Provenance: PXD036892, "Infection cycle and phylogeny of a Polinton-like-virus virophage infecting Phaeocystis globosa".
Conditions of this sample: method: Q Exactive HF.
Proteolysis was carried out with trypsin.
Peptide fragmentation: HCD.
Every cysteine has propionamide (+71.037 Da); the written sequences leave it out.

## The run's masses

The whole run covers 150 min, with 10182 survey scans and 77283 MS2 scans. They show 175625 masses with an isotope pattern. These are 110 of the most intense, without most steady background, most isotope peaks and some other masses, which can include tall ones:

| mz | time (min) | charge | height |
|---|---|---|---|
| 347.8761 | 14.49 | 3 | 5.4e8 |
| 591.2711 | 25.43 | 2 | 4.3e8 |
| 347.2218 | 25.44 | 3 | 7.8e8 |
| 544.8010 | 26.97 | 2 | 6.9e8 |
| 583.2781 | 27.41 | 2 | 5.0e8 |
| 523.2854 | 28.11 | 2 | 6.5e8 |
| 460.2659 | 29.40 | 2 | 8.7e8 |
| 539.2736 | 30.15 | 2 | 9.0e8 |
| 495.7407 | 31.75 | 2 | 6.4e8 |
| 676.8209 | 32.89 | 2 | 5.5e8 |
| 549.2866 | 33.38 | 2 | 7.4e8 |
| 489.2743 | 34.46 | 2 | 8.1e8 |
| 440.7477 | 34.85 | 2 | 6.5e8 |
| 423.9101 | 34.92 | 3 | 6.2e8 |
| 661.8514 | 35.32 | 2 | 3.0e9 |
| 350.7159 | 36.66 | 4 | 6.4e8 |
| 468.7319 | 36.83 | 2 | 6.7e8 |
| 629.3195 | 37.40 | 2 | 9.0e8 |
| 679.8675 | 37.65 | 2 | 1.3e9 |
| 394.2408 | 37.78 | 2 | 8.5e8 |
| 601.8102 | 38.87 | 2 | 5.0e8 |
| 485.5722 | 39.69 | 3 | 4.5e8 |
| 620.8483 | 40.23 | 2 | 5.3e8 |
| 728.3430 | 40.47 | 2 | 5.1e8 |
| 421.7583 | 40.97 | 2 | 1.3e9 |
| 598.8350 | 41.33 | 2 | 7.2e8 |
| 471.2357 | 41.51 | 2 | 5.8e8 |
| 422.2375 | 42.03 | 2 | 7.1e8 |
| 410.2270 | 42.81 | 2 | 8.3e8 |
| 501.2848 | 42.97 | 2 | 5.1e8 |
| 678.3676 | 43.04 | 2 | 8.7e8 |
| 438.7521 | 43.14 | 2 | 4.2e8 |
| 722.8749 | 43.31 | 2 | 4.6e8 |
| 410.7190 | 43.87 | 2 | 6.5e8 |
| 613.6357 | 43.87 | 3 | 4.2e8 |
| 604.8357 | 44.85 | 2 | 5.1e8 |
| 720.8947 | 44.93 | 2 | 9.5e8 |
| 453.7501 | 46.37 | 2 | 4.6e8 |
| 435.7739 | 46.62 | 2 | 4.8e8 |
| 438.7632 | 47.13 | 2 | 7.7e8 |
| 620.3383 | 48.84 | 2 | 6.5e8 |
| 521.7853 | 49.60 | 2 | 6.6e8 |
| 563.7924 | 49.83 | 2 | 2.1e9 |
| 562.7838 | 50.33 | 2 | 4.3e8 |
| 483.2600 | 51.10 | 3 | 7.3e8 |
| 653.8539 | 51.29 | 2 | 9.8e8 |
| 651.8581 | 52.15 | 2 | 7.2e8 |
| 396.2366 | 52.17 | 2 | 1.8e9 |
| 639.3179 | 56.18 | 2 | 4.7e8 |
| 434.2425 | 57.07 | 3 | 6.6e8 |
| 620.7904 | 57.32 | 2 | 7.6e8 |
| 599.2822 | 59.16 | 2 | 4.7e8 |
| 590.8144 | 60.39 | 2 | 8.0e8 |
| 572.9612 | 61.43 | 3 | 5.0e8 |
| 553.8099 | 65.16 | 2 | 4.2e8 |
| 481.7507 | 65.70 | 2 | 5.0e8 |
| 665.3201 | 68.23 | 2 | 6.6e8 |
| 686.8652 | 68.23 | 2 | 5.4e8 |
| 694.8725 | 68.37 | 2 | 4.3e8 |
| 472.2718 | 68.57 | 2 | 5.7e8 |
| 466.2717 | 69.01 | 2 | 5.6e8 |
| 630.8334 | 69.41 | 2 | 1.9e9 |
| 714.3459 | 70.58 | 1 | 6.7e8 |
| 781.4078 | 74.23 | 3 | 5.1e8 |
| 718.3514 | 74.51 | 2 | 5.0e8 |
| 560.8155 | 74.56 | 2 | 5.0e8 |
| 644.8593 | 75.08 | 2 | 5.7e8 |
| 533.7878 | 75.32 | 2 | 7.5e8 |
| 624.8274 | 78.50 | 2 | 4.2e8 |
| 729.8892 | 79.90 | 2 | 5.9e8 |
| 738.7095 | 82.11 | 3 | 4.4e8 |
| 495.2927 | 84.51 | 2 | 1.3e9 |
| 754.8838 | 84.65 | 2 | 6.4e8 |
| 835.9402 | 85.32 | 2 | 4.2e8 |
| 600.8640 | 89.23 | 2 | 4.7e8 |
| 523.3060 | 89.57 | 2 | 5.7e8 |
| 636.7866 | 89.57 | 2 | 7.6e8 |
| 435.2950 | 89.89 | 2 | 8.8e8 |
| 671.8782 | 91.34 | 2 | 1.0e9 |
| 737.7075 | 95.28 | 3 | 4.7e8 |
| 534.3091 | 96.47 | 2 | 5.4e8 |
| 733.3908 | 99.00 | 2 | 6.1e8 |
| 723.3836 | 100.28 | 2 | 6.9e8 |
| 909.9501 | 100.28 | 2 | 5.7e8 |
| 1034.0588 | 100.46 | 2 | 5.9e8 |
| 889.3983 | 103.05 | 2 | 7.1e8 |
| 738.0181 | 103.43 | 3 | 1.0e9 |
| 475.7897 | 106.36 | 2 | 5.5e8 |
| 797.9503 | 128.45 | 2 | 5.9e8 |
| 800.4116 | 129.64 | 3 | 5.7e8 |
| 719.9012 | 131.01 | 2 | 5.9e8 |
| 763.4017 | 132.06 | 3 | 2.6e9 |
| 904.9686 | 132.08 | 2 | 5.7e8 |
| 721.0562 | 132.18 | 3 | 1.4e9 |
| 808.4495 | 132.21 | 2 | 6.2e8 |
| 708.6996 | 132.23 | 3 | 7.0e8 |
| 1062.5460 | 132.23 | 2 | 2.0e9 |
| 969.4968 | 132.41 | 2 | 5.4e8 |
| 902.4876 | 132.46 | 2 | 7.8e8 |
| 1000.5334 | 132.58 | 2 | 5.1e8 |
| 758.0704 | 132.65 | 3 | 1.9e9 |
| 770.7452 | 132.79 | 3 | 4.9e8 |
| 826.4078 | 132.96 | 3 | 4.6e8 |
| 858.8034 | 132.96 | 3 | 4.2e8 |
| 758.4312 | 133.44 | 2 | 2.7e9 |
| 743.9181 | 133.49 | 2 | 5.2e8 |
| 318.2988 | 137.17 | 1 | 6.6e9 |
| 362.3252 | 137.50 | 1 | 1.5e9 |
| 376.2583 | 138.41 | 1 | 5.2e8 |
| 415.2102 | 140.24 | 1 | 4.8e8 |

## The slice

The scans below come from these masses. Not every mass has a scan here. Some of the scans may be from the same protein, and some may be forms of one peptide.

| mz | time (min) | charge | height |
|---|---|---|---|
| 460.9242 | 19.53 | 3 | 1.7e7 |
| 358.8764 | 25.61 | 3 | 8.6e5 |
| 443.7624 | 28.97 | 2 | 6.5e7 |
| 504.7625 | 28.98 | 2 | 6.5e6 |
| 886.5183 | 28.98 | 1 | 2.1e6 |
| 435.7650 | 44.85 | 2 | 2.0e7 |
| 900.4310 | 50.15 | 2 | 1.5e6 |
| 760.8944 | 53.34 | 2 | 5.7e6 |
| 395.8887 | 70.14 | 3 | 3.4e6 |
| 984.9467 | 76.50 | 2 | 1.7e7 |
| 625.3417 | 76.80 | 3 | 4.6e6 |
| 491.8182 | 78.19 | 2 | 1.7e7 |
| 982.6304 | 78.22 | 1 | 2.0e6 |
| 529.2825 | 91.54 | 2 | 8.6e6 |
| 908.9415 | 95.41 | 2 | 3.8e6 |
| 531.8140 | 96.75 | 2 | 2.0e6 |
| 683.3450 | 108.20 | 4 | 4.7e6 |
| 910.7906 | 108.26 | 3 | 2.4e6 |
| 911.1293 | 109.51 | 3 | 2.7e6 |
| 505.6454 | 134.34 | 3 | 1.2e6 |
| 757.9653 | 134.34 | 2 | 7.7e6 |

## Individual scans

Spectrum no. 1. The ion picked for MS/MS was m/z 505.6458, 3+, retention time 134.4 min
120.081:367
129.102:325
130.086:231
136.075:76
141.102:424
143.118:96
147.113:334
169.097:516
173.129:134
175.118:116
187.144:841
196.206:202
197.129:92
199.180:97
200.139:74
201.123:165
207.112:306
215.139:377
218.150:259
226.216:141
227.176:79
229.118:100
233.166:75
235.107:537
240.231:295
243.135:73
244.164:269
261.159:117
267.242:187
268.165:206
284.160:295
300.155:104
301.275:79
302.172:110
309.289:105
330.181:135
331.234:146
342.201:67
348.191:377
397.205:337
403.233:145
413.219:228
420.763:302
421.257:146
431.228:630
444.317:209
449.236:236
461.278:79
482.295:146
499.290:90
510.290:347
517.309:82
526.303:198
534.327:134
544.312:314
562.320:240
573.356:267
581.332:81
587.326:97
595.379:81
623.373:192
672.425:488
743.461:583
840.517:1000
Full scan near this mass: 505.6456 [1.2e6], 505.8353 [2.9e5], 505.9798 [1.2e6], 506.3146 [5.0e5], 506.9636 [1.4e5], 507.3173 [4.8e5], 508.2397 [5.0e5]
Fragment matches:
m/z 120.08: immonium F
m/z 129.10: y1-H2O
m/z 130.09: y1-NH3
m/z 141.10: int(PA-CO)
m/z 147.11: y1
m/z 169.10: int(PA)
m/z 187.14: a2
m/z 197.13: b2-H2O
m/z 199.18: int(LI-CO)
m/z 200.14: y2-H2O
m/z 201.12: y2-NH3
m/z 207.11: int(SF-CO)
m/z 215.14: b2
m/z 218.15: y2
m/z 227.18: int(LI)
m/z 229.12: int(VE)
m/z 233.17: int(FL-CO)
m/z 235.11: int(SF)
m/z 243.14: int(EL)
m/z 261.16: int(FL)
m/z 268.17: int(PAV)
m/z 284.16: b3-H2O
m/z 300.16: int(AVE)
m/z 302.17: b3
m/z 330.18: int(LSF-H2O)
m/z 331.23: y3
m/z 342.20: int(VEL)
m/z 348.19: int(LSF)
m/z 397.21: int(PAVE)
m/z 420.76: y8++
m/z 431.23: b4-H2O
m/z 444.32: y4
m/z 449.24: b4
m/z 461.28: int(LSFL)
m/z 510.29: int(PAVEL)
m/z 534.33: a5
m/z 544.31: b5-H2O
m/z 562.32: b5
m/z 573.36: y5
m/z 623.37: int(PAVELL)
m/z 672.43: y6
m/z 743.46: y7
m/z 840.52: y8
Matches:
#1 TLSFLIPAVELLAK, 0.99

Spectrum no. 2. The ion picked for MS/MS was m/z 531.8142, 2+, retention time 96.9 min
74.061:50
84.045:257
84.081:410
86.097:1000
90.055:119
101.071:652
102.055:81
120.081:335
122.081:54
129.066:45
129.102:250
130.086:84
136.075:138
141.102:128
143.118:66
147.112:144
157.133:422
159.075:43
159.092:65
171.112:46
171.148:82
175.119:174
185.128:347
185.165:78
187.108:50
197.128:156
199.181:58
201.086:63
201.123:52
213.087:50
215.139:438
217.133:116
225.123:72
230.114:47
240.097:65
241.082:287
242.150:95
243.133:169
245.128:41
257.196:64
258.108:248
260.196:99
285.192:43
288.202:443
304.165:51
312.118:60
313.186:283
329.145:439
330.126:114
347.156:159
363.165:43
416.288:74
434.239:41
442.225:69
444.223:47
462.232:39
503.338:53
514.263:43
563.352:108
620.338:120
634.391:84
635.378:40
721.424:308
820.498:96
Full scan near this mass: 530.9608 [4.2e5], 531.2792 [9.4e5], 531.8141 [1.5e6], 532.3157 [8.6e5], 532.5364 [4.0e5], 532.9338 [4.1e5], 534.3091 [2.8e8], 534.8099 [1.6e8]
Fragment matches:
m/z 84.05: immonium E-H2O
m/z 84.08: immonium K-NH3
m/z 86.10: immonium L/I
m/z 102.06: a1
m/z 120.08: immonium F
m/z 129.10: y1-H2O
m/z 130.09: y1-NH3
m/z 147.11: y1
m/z 215.14: a2
m/z 225.12: b2-H2O
m/z 243.13: b2
m/z 260.20: y2
m/z 304.17: int(FGV)
m/z 363.17: int(SAFG)
m/z 416.29: y4
m/z 563.35: y5
m/z 634.39: y6
m/z 721.42: y7
m/z 820.50: y8
Matches:
#1 ELVSAFGVLK, 0.99

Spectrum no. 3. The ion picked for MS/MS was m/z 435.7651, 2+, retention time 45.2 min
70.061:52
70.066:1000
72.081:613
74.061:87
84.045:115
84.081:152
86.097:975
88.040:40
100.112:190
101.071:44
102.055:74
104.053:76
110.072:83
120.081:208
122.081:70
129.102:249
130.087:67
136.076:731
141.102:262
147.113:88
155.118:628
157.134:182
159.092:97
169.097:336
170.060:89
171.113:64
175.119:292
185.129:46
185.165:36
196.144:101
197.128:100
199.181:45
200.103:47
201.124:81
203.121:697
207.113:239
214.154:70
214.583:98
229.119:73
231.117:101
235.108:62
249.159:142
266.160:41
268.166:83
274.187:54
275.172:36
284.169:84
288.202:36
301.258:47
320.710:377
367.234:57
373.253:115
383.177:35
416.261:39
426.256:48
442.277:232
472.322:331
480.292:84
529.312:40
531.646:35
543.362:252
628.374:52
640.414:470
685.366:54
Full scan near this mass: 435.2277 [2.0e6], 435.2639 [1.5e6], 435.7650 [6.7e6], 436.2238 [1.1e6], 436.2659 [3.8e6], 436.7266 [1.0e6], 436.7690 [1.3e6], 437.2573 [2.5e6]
Fragment matches:
m/z 70.07: immonium P
m/z 72.08: immonium V
m/z 104.05: immonium M
m/z 175.12: y1
m/z 203.12: a2
m/z 231.12: b2
m/z 268.17: int(PAV)
m/z 274.19: y2
m/z 320.71: y6++
m/z 367.23: int(PAVV)
m/z 373.25: y3
m/z 472.32: y4
m/z 543.36: y5
m/z 640.41: y6
Matches:
#1 VMPAVVVR, 0.99

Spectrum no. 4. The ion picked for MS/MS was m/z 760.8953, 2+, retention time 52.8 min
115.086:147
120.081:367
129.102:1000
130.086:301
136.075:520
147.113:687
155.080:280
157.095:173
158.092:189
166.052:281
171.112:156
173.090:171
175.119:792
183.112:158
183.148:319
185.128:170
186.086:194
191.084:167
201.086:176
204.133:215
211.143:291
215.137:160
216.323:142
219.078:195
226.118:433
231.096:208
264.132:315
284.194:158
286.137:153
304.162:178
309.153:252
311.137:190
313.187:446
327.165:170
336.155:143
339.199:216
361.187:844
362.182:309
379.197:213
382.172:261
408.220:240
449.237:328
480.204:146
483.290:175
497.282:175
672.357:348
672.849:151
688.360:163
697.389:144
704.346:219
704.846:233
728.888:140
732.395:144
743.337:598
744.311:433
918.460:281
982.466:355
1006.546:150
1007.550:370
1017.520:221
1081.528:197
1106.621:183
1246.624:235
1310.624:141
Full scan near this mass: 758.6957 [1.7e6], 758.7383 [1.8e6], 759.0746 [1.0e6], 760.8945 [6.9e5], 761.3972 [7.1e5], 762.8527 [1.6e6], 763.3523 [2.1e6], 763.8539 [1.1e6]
Fragment matches:
m/z 129.10: y1-H2O
m/z 130.09: y1-NH3
m/z 147.11: y1
m/z 183.15: a2
m/z 211.14: b2
m/z 339.20: b4
m/z 704.35: y14++
m/z 704.85: y14++ isotope
m/z 728.89: precursor-CH4SO++
m/z 918.46: y9-CH4SO
m/z 982.47: y9
m/z 1081.53: y10
m/z 1310.62: y13
Matches:
#1 IPGATVGNM(ox)VM(ox)ATVK, 0.90

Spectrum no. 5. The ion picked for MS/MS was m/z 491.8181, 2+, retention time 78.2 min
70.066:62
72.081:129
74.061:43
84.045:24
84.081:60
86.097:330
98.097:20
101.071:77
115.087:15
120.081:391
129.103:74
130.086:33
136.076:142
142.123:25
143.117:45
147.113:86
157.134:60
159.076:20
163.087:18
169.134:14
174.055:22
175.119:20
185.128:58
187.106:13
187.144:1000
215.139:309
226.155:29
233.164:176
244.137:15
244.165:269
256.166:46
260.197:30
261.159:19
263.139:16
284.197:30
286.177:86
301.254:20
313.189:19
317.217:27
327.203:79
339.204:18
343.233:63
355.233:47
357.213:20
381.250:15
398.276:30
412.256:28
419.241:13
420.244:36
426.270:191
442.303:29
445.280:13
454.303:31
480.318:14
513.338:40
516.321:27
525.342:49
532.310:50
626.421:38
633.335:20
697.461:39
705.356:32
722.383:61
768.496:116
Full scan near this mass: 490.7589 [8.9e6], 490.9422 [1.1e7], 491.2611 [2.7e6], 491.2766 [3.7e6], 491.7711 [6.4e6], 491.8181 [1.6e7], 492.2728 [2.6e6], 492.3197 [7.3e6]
Fragment matches:
m/z 70.07: immonium P
m/z 72.08: immonium V
m/z 74.06: a1
m/z 84.08: immonium K-NH3
m/z 86.10: immonium L/I
m/z 129.10: y1-H2O
m/z 130.09: y1-NH3
m/z 147.11: y1
m/z 157.13: int(LA-CO)
m/z 185.13: int(LA)
m/z 187.14: a2
m/z 215.14: b2
m/z 226.16: y2-H2O
m/z 244.17: y2
m/z 256.17: int(LAA)
m/z 286.18: b3
m/z 327.20: int(AALA)
m/z 339.20: b4-H2O
m/z 343.23: y3
m/z 355.23: int(ALAV)
m/z 357.21: b4
m/z 442.30: y4
m/z 513.34: y5
m/z 626.42: y6
m/z 697.46: y7
m/z 768.50: y8
Matches:
#1 TLAALAVVPK, 0.99
Likely co-fragmented peptide: LVAQVGIGTVASGVAK/3 at m/z 490.63, with b3 284.20, y3 317.22, b4 412.26, y6 532.31

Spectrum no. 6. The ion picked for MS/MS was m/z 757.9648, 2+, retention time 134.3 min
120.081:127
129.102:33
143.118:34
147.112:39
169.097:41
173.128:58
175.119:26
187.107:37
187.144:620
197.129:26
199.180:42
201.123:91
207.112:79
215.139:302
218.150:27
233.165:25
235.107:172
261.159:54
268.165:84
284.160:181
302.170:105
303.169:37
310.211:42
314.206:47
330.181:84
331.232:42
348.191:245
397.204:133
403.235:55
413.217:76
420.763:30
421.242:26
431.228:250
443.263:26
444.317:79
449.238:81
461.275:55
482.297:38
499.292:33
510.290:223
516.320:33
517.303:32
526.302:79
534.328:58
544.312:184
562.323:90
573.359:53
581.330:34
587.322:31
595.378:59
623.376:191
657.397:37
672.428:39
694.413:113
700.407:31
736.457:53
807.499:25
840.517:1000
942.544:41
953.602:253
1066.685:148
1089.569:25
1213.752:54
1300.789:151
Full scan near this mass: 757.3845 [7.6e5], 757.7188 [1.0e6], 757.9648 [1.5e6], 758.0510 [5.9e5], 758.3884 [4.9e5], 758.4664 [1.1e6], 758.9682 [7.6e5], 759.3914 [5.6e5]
The same neutral mass as scan 1, in a different charge state and at about the same time. The peaks in common include scan 1's y1, y2, y3, y4, y5, y6, y8 and y8++.
Fragment matches:
m/z 120.08: immonium F
m/z 129.10: y1-H2O
m/z 147.11: y1
m/z 169.10: int(PA)
m/z 187.14: a2
m/z 197.13: b2-H2O
m/z 201.12: y2-NH3
m/z 207.11: int(SF-CO)
m/z 215.14: b2
m/z 218.15: y2
m/z 233.17: int(FL-CO)
m/z 235.11: int(SF)
m/z 261.16: int(FL)
m/z 268.17: int(PAV)
m/z 284.16: b3-H2O
m/z 302.17: b3
m/z 314.21: y3-NH3
m/z 330.18: int(LSF-H2O)
m/z 331.23: y3
m/z 348.19: int(LSF)
m/z 397.20: int(PAVE)
m/z 420.76: y8++
m/z 421.24: a4
m/z 431.23: b4-H2O
m/z 444.32: y4
m/z 449.24: b4
m/z 461.28: int(LSFL)
m/z 510.29: int(PAVEL)
m/z 534.33: a5
m/z 544.31: b5-H2O
m/z 562.32: b5
m/z 573.36: y5
m/z 623.38: int(PAVELL)
m/z 657.40: b6-H2O
m/z 672.43: y6
m/z 840.52: y8
m/z 953.60: y9
m/z 1066.69: y10
m/z 1213.75: y11
m/z 1300.79: y12
Matches:
#1 TLSFLIPAVELLAK, 0.99

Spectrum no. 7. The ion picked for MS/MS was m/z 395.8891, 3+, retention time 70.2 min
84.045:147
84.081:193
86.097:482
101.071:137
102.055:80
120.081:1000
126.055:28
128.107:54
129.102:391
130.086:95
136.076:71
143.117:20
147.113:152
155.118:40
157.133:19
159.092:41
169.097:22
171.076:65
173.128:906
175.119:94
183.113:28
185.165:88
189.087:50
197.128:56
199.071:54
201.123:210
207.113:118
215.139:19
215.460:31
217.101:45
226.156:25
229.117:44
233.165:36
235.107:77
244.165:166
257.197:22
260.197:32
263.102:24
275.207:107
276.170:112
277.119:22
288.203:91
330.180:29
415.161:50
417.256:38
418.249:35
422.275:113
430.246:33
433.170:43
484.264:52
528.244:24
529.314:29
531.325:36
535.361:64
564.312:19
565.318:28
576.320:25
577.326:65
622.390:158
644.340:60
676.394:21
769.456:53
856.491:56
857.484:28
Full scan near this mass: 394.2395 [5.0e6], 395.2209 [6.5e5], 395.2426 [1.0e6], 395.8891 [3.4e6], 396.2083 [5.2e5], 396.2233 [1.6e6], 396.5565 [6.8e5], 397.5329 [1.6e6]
Fragment matches:
m/z 84.05: immonium E-H2O
m/z 84.08: immonium K-NH3
m/z 86.10: immonium L/I
m/z 102.06: immonium E
m/z 120.08: immonium F
m/z 129.10: y1-H2O
m/z 130.09: y1-NH3
m/z 147.11: y1
m/z 173.13: a2
m/z 183.11: b2-H2O
m/z 201.12: b2
m/z 207.11: int(SF-CO)
m/z 229.12: int(VE)
m/z 235.11: int(SF)
m/z 257.20: y2-H2O
m/z 275.21: y2
m/z 276.17: int(FK)
m/z 422.28: y3
m/z 484.26: y8-H2O++
m/z 535.36: y4
m/z 622.39: y5
m/z 769.46: y6
m/z 856.49: y7
Matches:
#1 TVESFSLFKK, 0.99

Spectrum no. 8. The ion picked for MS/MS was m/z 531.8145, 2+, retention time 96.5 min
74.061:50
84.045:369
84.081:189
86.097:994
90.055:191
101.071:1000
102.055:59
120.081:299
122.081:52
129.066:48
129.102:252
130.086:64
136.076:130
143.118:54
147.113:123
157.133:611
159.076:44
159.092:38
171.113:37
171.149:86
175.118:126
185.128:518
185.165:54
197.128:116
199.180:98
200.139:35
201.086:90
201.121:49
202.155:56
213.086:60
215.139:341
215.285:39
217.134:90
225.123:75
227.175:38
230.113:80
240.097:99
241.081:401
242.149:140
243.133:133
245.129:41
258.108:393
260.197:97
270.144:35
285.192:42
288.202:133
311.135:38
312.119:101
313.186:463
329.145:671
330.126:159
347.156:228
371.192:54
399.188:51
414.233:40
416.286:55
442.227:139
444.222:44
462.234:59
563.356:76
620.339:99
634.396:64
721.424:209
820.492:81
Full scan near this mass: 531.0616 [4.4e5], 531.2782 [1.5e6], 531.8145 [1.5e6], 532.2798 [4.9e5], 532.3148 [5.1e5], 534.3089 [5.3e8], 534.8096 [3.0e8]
The same precursor as scan 2 and at about the same time. Recurring here: scan 2's b2, y1, y2, y4, y5, y6, y7 and y8.
Fragment matches:
m/z 84.05: immonium E-H2O
m/z 84.08: immonium K-NH3
m/z 86.10: immonium L/I
m/z 102.06: a1
m/z 120.08: immonium F
m/z 129.10: y1-H2O
m/z 130.09: y1-NH3
m/z 147.11: y1
m/z 215.14: a2
m/z 225.12: b2-H2O
m/z 243.13: b2
m/z 260.20: y2
m/z 416.29: y4
m/z 563.36: y5
m/z 634.40: y6
m/z 721.42: y7
m/z 820.49: y8
Matches:
#1 ELVSAFGVLK, 0.99

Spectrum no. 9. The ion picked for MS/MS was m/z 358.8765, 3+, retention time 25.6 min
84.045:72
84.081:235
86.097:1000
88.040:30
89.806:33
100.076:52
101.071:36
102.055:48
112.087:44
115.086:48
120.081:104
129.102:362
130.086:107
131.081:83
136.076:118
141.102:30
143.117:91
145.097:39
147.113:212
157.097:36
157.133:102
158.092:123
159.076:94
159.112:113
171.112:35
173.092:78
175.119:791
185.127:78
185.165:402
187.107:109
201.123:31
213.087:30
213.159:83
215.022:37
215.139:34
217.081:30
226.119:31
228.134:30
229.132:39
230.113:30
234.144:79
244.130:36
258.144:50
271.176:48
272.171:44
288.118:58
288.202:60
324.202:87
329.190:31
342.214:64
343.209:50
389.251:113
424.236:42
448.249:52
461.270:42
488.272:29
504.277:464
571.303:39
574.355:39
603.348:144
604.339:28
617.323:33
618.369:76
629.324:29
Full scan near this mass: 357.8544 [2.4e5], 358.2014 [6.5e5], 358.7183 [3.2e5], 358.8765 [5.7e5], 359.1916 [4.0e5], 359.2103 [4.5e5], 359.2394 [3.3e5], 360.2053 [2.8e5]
Fragment matches:
m/z 84.08: immonium K-NH3
m/z 86.10: immonium L/I
m/z 88.04: immonium D
m/z 129.10: y1-H2O
m/z 130.09: y1-NH3
m/z 147.11: y1
m/z 159.11: a2
m/z 187.11: b2
m/z 234.14: y2
m/z 258.14: b3
m/z 461.27: y4
m/z 488.27: y9++
m/z 574.36: y5
Matches:
#1 VSADKLNISK, 0.99

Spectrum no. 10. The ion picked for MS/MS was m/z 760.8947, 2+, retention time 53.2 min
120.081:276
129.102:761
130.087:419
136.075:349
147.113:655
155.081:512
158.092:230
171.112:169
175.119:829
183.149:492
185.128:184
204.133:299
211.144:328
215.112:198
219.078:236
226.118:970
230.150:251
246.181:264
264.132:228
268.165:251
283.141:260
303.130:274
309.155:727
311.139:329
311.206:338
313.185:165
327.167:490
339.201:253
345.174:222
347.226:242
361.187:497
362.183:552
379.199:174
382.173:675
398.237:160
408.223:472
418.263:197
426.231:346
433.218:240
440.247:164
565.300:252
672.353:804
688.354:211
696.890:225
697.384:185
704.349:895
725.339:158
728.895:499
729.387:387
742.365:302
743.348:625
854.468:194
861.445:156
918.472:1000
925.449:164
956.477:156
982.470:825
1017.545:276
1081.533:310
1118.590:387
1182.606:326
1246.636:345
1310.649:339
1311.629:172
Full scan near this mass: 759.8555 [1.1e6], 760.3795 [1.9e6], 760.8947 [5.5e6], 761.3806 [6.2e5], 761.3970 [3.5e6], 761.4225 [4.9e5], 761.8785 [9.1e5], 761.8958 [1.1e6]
Same precursor as scan 4 and at about the same time. The peaks in common include scan 4's b2, b4, y1, y9, y10, y13 and y14++.
Fragment matches:
m/z 129.10: y1-H2O
m/z 130.09: y1-NH3
m/z 147.11: y1
m/z 183.15: a2
m/z 211.14: b2
m/z 226.12: int(PGA)
m/z 246.18: y2
m/z 268.17: b3
m/z 311.21: a4
m/z 327.17: int(PGAT)
m/z 339.20: b4
m/z 347.23: y3
m/z 418.26: y4
m/z 426.23: int(PGATV)
m/z 440.25: b5
m/z 565.30: y5
m/z 672.35: y14-CH4SO++
m/z 704.35: y14++
m/z 728.90: precursor-CH4SO++
m/z 861.45: y8-CH4SO
m/z 918.47: y9-CH4SO
m/z 925.45: y8
m/z 956.48: b10
m/z 982.47: y9
m/z 1081.53: y10
m/z 1118.59: y11-CH4SO
m/z 1246.64: y13-CH4SO
m/z 1310.65: y13
Matches:
#1 IPGATVGNM(ox)VM(ox)ATVK, 0.99

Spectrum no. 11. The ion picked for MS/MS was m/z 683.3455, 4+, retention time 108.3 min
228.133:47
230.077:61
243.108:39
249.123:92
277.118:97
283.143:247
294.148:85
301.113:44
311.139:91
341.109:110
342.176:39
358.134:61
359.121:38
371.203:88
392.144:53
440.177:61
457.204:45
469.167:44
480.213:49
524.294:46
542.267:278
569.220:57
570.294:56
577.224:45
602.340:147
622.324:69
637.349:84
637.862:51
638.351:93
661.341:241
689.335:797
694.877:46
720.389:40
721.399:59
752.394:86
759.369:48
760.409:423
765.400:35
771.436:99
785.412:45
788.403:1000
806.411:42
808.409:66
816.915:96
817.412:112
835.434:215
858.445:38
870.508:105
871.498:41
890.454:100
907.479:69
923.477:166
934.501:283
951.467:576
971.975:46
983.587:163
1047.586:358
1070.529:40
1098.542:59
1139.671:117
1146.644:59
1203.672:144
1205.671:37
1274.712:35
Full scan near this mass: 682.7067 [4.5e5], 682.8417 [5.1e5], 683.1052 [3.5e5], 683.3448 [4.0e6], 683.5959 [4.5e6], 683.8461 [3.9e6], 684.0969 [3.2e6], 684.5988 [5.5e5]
Fragment matches:
m/z 230.08: int(DN)
m/z 277.12: y2-NH3
m/z 283.14: int(YF-CO)
m/z 294.15: y2
m/z 301.11: int(DNA)
m/z 311.14: int(YF)
m/z 341.11: int(EDN-H2O)
m/z 359.12: int(EDN)
m/z 371.20: b3
m/z 392.14: int(FED)
m/z 480.21: y4
m/z 542.27: b6
m/z 602.34: y11++
m/z 637.86: y12++
m/z 661.34: a7
m/z 689.34: b7
m/z 694.88: y13++
m/z 752.39: y14++
m/z 760.41: a8
m/z 788.40: b8
m/z 808.41: y15-NH3++
m/z 816.92: y15++
m/z 817.41: y15++ isotope
m/z 858.45: y16-CH4SO++
m/z 890.45: y16++
m/z 923.48: a9
m/z 951.47: b9
m/z 971.98: y17++
m/z 1098.54: b10
m/z 1139.67: y11-CH4SO
m/z 1203.67: y11
m/z 1274.71: y12
Matches:
#1 RVDGGGFVYFEDNAAVIVNVKGEM(ox)K, 0.98

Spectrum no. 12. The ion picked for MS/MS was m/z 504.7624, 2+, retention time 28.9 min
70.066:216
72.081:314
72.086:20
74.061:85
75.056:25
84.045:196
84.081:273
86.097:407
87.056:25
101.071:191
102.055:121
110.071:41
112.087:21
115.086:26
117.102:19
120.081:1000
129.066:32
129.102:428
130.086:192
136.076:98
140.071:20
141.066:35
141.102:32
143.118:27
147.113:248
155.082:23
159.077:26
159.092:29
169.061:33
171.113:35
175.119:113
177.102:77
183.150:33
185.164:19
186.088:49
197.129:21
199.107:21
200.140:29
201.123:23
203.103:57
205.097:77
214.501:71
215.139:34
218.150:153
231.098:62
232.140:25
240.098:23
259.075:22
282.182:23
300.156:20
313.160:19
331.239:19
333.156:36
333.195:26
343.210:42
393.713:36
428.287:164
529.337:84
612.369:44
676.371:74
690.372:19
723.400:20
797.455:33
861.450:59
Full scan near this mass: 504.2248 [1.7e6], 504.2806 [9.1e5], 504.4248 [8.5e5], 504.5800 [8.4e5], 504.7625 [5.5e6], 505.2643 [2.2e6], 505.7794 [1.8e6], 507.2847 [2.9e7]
Fragment matches:
m/z 70.07: immonium P
m/z 74.06: immonium T
m/z 84.05: immonium Q-NH3
m/z 84.08: immonium K-NH3
m/z 86.10: immonium L/I
m/z 101.07: immonium Q
m/z 120.08: immonium F
m/z 129.10: y1-H2O
m/z 130.09: y1-NH3
m/z 147.11: y1
m/z 171.11: int(TP-CO)
m/z 177.10: a2
m/z 186.09: int(GQ)
m/z 199.11: int(TP)
m/z 200.14: y2-H2O
m/z 201.12: y2-NH3
m/z 205.10: b2
m/z 218.15: y2
m/z 282.18: int(PLA)
m/z 333.16: b3
m/z 393.71: y7-H2O++
m/z 428.29: y4
m/z 529.34: y5
m/z 612.37: y6-CH4SO
m/z 676.37: y6
m/z 797.46: y8-CH4SO
m/z 861.45: y8
Matches:
#1 FGQM(ox)TPLAK, 0.99

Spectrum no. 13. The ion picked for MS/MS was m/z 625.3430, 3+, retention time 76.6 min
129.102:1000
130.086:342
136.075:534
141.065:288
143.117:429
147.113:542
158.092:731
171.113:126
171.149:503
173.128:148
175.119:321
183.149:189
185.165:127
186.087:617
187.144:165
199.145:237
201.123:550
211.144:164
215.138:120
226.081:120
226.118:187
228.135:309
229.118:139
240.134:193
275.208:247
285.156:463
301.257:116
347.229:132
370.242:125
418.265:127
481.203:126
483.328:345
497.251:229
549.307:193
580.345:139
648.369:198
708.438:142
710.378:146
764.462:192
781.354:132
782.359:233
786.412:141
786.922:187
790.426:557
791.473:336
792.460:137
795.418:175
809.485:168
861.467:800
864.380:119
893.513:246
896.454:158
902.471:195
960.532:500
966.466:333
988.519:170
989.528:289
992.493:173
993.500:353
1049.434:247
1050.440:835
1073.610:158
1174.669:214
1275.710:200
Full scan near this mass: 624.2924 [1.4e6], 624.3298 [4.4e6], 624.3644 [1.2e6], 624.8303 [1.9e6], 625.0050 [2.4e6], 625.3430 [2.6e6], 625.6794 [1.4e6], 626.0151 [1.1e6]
Relative to scan 10, the neutral mass is about 353.23 Da heavier. Recurring here: scan 10's y1, y3 and y4.
Fragment matches:
m/z 129.10: y1-H2O
m/z 130.09: y1-NH3
m/z 147.11: y1
m/z 201.12: y4-NH3++
m/z 226.12: int(PGA)
m/z 228.14: b2
m/z 347.23: y3
m/z 370.24: b3
m/z 418.27: y4
m/z 483.33: b4
m/z 549.31: y5
m/z 648.37: y6
m/z 708.44: b7
m/z 791.47: b8-H2O
m/z 792.46: b8-NH3
m/z 795.42: y7
m/z 809.49: b8
m/z 902.47: y9-CH4SO
m/z 966.47: y9
Matches:
#1 LNK(me)IPGATVGNM(ox)VMATVK, 0.90

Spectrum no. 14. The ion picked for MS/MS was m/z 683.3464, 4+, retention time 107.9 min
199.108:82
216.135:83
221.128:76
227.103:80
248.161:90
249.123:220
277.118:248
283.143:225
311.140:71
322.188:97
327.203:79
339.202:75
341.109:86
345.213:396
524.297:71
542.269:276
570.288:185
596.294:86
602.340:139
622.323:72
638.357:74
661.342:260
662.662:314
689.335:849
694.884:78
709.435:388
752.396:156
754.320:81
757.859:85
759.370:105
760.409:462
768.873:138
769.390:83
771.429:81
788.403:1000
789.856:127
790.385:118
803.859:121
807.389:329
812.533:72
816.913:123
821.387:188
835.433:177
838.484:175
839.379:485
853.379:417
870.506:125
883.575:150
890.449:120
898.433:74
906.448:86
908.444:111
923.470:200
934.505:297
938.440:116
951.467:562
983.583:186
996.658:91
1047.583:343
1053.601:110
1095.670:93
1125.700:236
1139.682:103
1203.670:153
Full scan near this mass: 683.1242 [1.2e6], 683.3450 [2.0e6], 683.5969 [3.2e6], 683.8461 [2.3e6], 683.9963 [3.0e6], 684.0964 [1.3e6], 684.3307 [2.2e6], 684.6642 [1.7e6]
Same precursor as scan 11 and at about the same time. Recurring here: that scan's b8, b9, y11, y11++, y13++, y14++, y15++ and y16++.
Fragment matches:
m/z 277.12: y2-NH3
m/z 327.20: int(IVN)
m/z 542.27: b6
m/z 602.34: y11++
m/z 661.34: a7
m/z 689.34: b7
m/z 694.88: y13++
m/z 752.40: y14++
m/z 760.41: a8
m/z 788.40: b8
m/z 816.91: y15++
m/z 890.45: y16++
m/z 923.47: a9
m/z 951.47: b9
m/z 1139.68: y11-CH4SO
m/z 1203.67: y11
Matches:
#1 RVDGGGFVYFEDNAAVIVNVKGEM(ox)K, 0.90

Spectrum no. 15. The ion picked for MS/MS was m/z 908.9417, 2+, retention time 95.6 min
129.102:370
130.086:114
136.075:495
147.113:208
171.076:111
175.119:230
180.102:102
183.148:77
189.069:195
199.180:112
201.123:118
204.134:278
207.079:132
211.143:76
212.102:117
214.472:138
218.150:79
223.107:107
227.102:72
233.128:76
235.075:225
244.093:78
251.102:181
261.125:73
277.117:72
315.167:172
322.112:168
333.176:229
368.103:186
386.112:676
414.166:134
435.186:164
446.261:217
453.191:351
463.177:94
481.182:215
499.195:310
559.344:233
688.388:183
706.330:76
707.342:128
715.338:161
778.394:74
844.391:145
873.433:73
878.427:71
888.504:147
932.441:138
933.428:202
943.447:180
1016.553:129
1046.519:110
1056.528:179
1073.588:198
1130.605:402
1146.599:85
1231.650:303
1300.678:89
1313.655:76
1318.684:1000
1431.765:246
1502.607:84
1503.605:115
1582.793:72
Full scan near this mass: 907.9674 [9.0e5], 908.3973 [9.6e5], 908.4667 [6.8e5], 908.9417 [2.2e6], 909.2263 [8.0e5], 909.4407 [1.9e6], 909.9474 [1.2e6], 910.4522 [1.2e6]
Fragment matches: nothing assigned
Matches: unassigned

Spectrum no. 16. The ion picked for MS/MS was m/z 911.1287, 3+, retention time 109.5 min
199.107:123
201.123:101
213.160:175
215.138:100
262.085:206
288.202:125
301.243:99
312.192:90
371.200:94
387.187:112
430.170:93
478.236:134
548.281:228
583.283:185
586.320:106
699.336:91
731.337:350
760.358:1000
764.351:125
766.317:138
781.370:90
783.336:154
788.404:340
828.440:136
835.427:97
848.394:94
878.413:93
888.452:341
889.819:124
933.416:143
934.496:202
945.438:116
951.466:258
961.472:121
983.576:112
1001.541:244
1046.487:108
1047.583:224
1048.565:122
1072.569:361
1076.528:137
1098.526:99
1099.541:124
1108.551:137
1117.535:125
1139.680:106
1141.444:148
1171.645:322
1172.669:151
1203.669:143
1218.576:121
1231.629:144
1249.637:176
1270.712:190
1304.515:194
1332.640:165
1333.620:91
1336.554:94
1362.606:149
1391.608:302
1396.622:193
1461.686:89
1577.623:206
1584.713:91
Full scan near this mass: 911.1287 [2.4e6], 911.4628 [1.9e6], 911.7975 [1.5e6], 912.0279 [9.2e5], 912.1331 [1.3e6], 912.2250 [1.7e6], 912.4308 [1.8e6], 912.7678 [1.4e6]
Fragment matches:
m/z 371.20: b3
m/z 764.35: b14++
m/z 788.40: b8
m/z 951.47: b9
m/z 1098.53: b10
m/z 1139.68: y11-CH4SO
m/z 1203.67: y11
Matches:
#1 RVDGGGFVYFEDNAAVIVNVKGEM(ox)K as its M+1 isotope, 0.60

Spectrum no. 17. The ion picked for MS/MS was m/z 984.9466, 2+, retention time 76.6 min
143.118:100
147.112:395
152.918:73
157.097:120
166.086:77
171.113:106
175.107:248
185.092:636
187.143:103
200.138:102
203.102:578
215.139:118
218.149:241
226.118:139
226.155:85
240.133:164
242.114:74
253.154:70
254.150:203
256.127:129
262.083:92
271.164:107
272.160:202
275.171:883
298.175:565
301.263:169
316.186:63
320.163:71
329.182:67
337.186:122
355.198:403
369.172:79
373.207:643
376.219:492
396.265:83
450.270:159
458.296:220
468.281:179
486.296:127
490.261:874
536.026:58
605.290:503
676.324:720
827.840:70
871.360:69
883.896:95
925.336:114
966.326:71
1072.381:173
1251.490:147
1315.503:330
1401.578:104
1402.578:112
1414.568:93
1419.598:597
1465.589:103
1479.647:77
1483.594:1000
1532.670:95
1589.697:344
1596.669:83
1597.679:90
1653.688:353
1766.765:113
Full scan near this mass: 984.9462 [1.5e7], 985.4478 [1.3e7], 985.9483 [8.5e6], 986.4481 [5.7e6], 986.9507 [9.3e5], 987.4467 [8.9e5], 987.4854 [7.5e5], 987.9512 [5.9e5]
Fragment matches:
m/z 175.11: a2
m/z 185.09: b2-H2O
m/z 203.10: b2
m/z 254.15: int(TLG-H2O)
m/z 272.16: int(TLG)
m/z 298.18: b3-H2O
m/z 316.19: b3
m/z 355.20: b4-H2O
m/z 373.21: b4
m/z 458.30: a5
m/z 468.28: b5-H2O
m/z 486.30: b5
m/z 1465.59: y14-H2O
m/z 1483.59: y14
m/z 1589.70: b15-H2O
m/z 1596.67: y15
m/z 1597.68: y15 isotope
m/z 1653.69: y16
m/z 1766.77: y17
Matches:
#1 TTLGLCVGSVMNCADNTGA, 0.60

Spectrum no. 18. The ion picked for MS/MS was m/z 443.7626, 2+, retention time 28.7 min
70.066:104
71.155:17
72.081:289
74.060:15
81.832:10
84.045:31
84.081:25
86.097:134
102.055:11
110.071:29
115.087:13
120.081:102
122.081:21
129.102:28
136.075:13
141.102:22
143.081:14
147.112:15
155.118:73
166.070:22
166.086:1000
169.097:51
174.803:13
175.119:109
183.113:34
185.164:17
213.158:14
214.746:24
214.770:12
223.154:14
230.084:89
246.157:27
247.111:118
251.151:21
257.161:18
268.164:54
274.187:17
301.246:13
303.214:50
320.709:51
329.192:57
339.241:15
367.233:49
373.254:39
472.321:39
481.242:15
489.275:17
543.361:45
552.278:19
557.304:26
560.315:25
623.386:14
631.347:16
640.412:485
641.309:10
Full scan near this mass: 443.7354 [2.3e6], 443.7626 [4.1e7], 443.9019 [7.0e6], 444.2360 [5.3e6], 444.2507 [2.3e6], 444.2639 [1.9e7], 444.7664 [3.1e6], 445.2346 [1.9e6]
Against scan 3, the neutral mass is about 16.00 Da heavier. Shared peaks include that scan's y1, y2, y3, y4, y5, y6 and y6++. Moved by the same mass: that scan's b2 to 247.11.
Fragment matches:
m/z 70.07: immonium P
m/z 72.08: immonium V
m/z 175.12: y1
m/z 183.11: b2-CH4SO
m/z 247.11: b2
m/z 257.16: y2-NH3
m/z 268.16: int(PAV)
m/z 274.19: y2
m/z 320.71: y6++
m/z 367.23: int(PAVV)
m/z 373.25: y3
m/z 472.32: y4
m/z 543.36: y5
m/z 623.39: y6-NH3
m/z 640.41: y6
Matches:
#1 VM(ox)PAVVVR, 0.99

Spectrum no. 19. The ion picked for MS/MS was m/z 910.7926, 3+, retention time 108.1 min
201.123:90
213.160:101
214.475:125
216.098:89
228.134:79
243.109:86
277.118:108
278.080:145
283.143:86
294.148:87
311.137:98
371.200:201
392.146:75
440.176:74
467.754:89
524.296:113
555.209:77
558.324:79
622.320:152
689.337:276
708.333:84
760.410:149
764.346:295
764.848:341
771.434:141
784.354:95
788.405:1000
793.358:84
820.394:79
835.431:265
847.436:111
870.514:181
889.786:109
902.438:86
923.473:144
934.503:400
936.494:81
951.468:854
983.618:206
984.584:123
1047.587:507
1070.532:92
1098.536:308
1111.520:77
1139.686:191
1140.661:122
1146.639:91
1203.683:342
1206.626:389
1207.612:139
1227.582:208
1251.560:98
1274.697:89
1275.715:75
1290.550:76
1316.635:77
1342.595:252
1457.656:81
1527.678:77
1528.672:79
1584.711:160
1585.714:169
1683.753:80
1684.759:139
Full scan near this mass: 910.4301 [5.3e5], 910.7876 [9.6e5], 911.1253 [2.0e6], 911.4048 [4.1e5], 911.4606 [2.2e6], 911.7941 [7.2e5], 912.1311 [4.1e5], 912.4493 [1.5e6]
Same neutral mass as scan 14, at another charge and at about the same time. Shared peaks include scan 14's b7, b8, b9 and y11.
Fragment matches:
m/z 277.12: y2-NH3
m/z 294.15: y2
m/z 371.20: b3
m/z 392.15: int(FED)
m/z 555.21: int(YFED)
m/z 689.34: b7
m/z 760.41: a8
m/z 764.35: b14++
m/z 764.85: b14++ isotope
m/z 788.41: b8
m/z 923.47: a9
m/z 951.47: b9
m/z 1098.54: b10
m/z 1203.68: y11
m/z 1227.58: b11
m/z 1274.70: y12
m/z 1342.60: b12
m/z 1527.68: b14
m/z 1528.67: b14 isotope
Matches:
#1 RVDGGGFVYFEDNAAVIVNVKGEM(ox)K, 0.85

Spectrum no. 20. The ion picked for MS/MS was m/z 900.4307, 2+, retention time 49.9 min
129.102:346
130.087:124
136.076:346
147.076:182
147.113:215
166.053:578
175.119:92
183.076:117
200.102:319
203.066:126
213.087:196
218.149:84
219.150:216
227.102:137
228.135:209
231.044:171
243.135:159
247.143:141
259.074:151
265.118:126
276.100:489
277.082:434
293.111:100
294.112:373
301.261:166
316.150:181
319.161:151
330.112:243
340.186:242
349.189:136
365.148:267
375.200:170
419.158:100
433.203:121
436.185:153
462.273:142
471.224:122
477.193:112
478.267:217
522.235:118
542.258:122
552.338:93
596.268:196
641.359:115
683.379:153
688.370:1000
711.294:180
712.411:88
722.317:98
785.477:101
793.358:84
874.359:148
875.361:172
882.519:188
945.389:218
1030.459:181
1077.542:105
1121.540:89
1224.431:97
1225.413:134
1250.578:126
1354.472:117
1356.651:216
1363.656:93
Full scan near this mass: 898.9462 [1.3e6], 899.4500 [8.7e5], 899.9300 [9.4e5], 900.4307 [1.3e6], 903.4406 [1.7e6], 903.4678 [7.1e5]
Fragment matches: nothing assigned
Matches: no peptide assigned

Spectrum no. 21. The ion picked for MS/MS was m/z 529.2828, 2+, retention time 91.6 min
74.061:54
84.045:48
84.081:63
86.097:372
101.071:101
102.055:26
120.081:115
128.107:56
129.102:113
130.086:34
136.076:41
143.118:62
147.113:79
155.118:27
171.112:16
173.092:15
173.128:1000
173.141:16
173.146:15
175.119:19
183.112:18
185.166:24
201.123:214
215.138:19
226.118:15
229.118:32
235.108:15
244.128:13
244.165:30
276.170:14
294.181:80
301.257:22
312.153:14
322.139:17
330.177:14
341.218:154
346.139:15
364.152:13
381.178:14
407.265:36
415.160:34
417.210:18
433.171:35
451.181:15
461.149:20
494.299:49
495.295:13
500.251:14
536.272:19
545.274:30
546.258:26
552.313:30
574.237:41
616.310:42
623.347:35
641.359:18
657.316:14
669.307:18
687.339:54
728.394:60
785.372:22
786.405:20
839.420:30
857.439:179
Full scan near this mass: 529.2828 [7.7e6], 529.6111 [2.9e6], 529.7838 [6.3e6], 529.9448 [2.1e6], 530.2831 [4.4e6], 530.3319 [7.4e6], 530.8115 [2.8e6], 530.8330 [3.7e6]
Compared with scan 7, this peptide measures about 128.09 Da lighter. Shared peaks include that scan's b2 and y1. Moved by the same mass: scan 7's y3 to 294.18 (y2 here), y4 to 407.27 (y3 here), y5 to 494.30 (y4 here), y6 to 641.36 (y5 here), y7 to 728.39 (y6 here).
Fragment matches:
m/z 74.06: a1
m/z 84.05: immonium E-H2O
m/z 84.08: immonium K-NH3
m/z 86.10: immonium L/I
m/z 102.06: immonium E
m/z 120.08: immonium F
m/z 129.10: y1-H2O
m/z 130.09: y1-NH3
m/z 147.11: y1
m/z 173.13: a2
m/z 183.11: b2-H2O
m/z 201.12: b2
m/z 229.12: int(VE)
m/z 235.11: int(SF)
m/z 276.17: y2-H2O
m/z 294.18: y2
m/z 312.15: b3-H2O
m/z 322.14: int(SFS)
m/z 346.14: int(ESF-H2O)
m/z 364.15: int(ESF)
m/z 407.27: y3
m/z 451.18: int(ESFS)
m/z 494.30: y4
m/z 546.26: b5-H2O
m/z 623.35: y5-H2O
m/z 641.36: y5
m/z 728.39: y6
m/z 839.42: y7-H2O
m/z 857.44: y7
Matches:
#1 TVESFSLFK, 0.99

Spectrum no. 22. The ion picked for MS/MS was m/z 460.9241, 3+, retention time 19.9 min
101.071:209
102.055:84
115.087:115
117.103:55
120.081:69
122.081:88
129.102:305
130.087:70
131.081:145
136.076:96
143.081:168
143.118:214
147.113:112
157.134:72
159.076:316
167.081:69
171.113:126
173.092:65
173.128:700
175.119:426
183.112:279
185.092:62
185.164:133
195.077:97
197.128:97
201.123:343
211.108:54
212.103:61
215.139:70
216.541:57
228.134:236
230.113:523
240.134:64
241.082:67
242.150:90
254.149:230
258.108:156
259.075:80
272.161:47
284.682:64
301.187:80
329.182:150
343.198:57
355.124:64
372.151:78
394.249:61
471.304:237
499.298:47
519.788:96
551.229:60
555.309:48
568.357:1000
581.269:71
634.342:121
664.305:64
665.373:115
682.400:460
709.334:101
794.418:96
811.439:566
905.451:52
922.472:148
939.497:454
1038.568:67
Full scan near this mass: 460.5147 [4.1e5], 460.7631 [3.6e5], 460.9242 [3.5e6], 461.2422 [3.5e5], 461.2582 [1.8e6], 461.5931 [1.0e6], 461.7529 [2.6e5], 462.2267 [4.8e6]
Fragment matches:
m/z 136.08: immonium Y
m/z 157.13: a2
m/z 175.12: y1
m/z 254.15: b3-H2O
m/z 272.16: b3
m/z 343.20: b4
m/z 471.30: a5
m/z 499.30: b5
m/z 519.79: y9++
m/z 555.31: y10++
m/z 634.34: y12++
m/z 811.44: y7
m/z 1038.57: y9
Matches:
#1 LASARALTYSTAR, 0.35

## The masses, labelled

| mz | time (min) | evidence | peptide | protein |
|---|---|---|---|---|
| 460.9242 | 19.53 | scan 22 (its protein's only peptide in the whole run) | LASARALTYSTAR (only a guess) | Isovaleryl-CoA dehydrogenase, mitochondrial (A0A7S1HRK5), if the peptide is right (rests on one peptide) |
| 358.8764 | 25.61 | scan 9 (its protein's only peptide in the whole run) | VSADKLNISK | Prefoldin subunit 5 (A0A7S0EKD7) (rests on one peptide) |
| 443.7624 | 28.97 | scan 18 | VM(ox)PAVVVR | 60S ribosomal protein L23 (A0A7S0I4L7) |
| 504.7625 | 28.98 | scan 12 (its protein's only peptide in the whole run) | FGQM(ox)TPLAK | C3H1-type domain-containing protein (A0A7S0EUY0) (rests on one peptide) |
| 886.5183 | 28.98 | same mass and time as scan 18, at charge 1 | VM(ox)PAVVVR | 60S ribosomal protein L23 (A0A7S0I4L7) |
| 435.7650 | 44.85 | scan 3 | VMPAVVVR | 60S ribosomal protein L23 (A0A7S0I4L7) |
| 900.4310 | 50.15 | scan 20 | not assigned | - |
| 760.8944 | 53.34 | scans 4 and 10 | IPGATVGNM(ox)VM(ox)ATVK | 60S ribosomal protein L23 (A0A7S0I4L7) |
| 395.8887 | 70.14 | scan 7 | TVESFSLFKK | Eukaryotic translation initiation factor 4E (A0A7S0HHF8) |
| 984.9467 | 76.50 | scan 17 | TTLGLCVGSVMNCADNTGA (uncertain) | 60S ribosomal protein L23 (A0A7S0I4L7), if the peptide is right |
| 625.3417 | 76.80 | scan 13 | LNK(me)IPGATVGNM(ox)VMATVK | 60S ribosomal protein L23 (A0A7S0I4L7) |
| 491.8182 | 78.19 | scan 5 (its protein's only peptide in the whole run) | TLAALAVVPK | Alanine--tRNA ligase (A0A7S0HYM9) (rests on one peptide) |
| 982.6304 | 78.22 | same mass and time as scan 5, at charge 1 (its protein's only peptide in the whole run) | TLAALAVVPK | Alanine--tRNA ligase (A0A7S0HYM9) (rests on one peptide) |
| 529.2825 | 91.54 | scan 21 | TVESFSLFK | Eukaryotic translation initiation factor 4E (A0A7S0HHF8) |
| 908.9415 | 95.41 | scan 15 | not assigned | - |
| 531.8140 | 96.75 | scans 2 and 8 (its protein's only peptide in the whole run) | ELVSAFGVLK | RRM domain-containing protein (A0A7S0DZ19) (rests on one peptide) |
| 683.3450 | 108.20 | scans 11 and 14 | RVDGGGFVYFEDNAAVIVNVKGEM(ox)K | 60S ribosomal protein L23 (A0A7S0I4L7) |
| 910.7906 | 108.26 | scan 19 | RVDGGGFVYFEDNAAVIVNVKGEM(ox)K | 60S ribosomal protein L23 (A0A7S0I4L7) |
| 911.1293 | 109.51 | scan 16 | RVDGGGFVYFEDNAAVIVNVKGEM(ox)K as its M+1 isotope (uncertain) | 60S ribosomal protein L23 (A0A7S0I4L7), if the peptide is right |
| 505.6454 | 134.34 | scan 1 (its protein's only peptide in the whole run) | TLSFLIPAVELLAK | ATP-dependent RNA helicase (A0A7S0E182) (rests on one peptide) |
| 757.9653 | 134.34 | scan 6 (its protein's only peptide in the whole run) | TLSFLIPAVELLAK | ATP-dependent RNA helicase (A0A7S0E182) (rests on one peptide) |

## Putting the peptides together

- Scans 3, 4, 10, 11, 13, 14, 18 and 19: 4 peptides of 60S ribosomal protein L23 (PANT1444_LOCUS20508, A0A7S0I4L7, Phaeocystis antarctica). These scans cover residues 49-66, 76-83 and 90-114 of its 141 residues. Scans 16 and 17 may belong here too.
- Scans 7 and 21: 2 peptides of Eukaryotic translation initiation factor 4E (PANT1444_LOCUS7053, A0A7S0HHF8, Phaeocystis antarctica). These scans cover residues 126-135 of its 240 residues.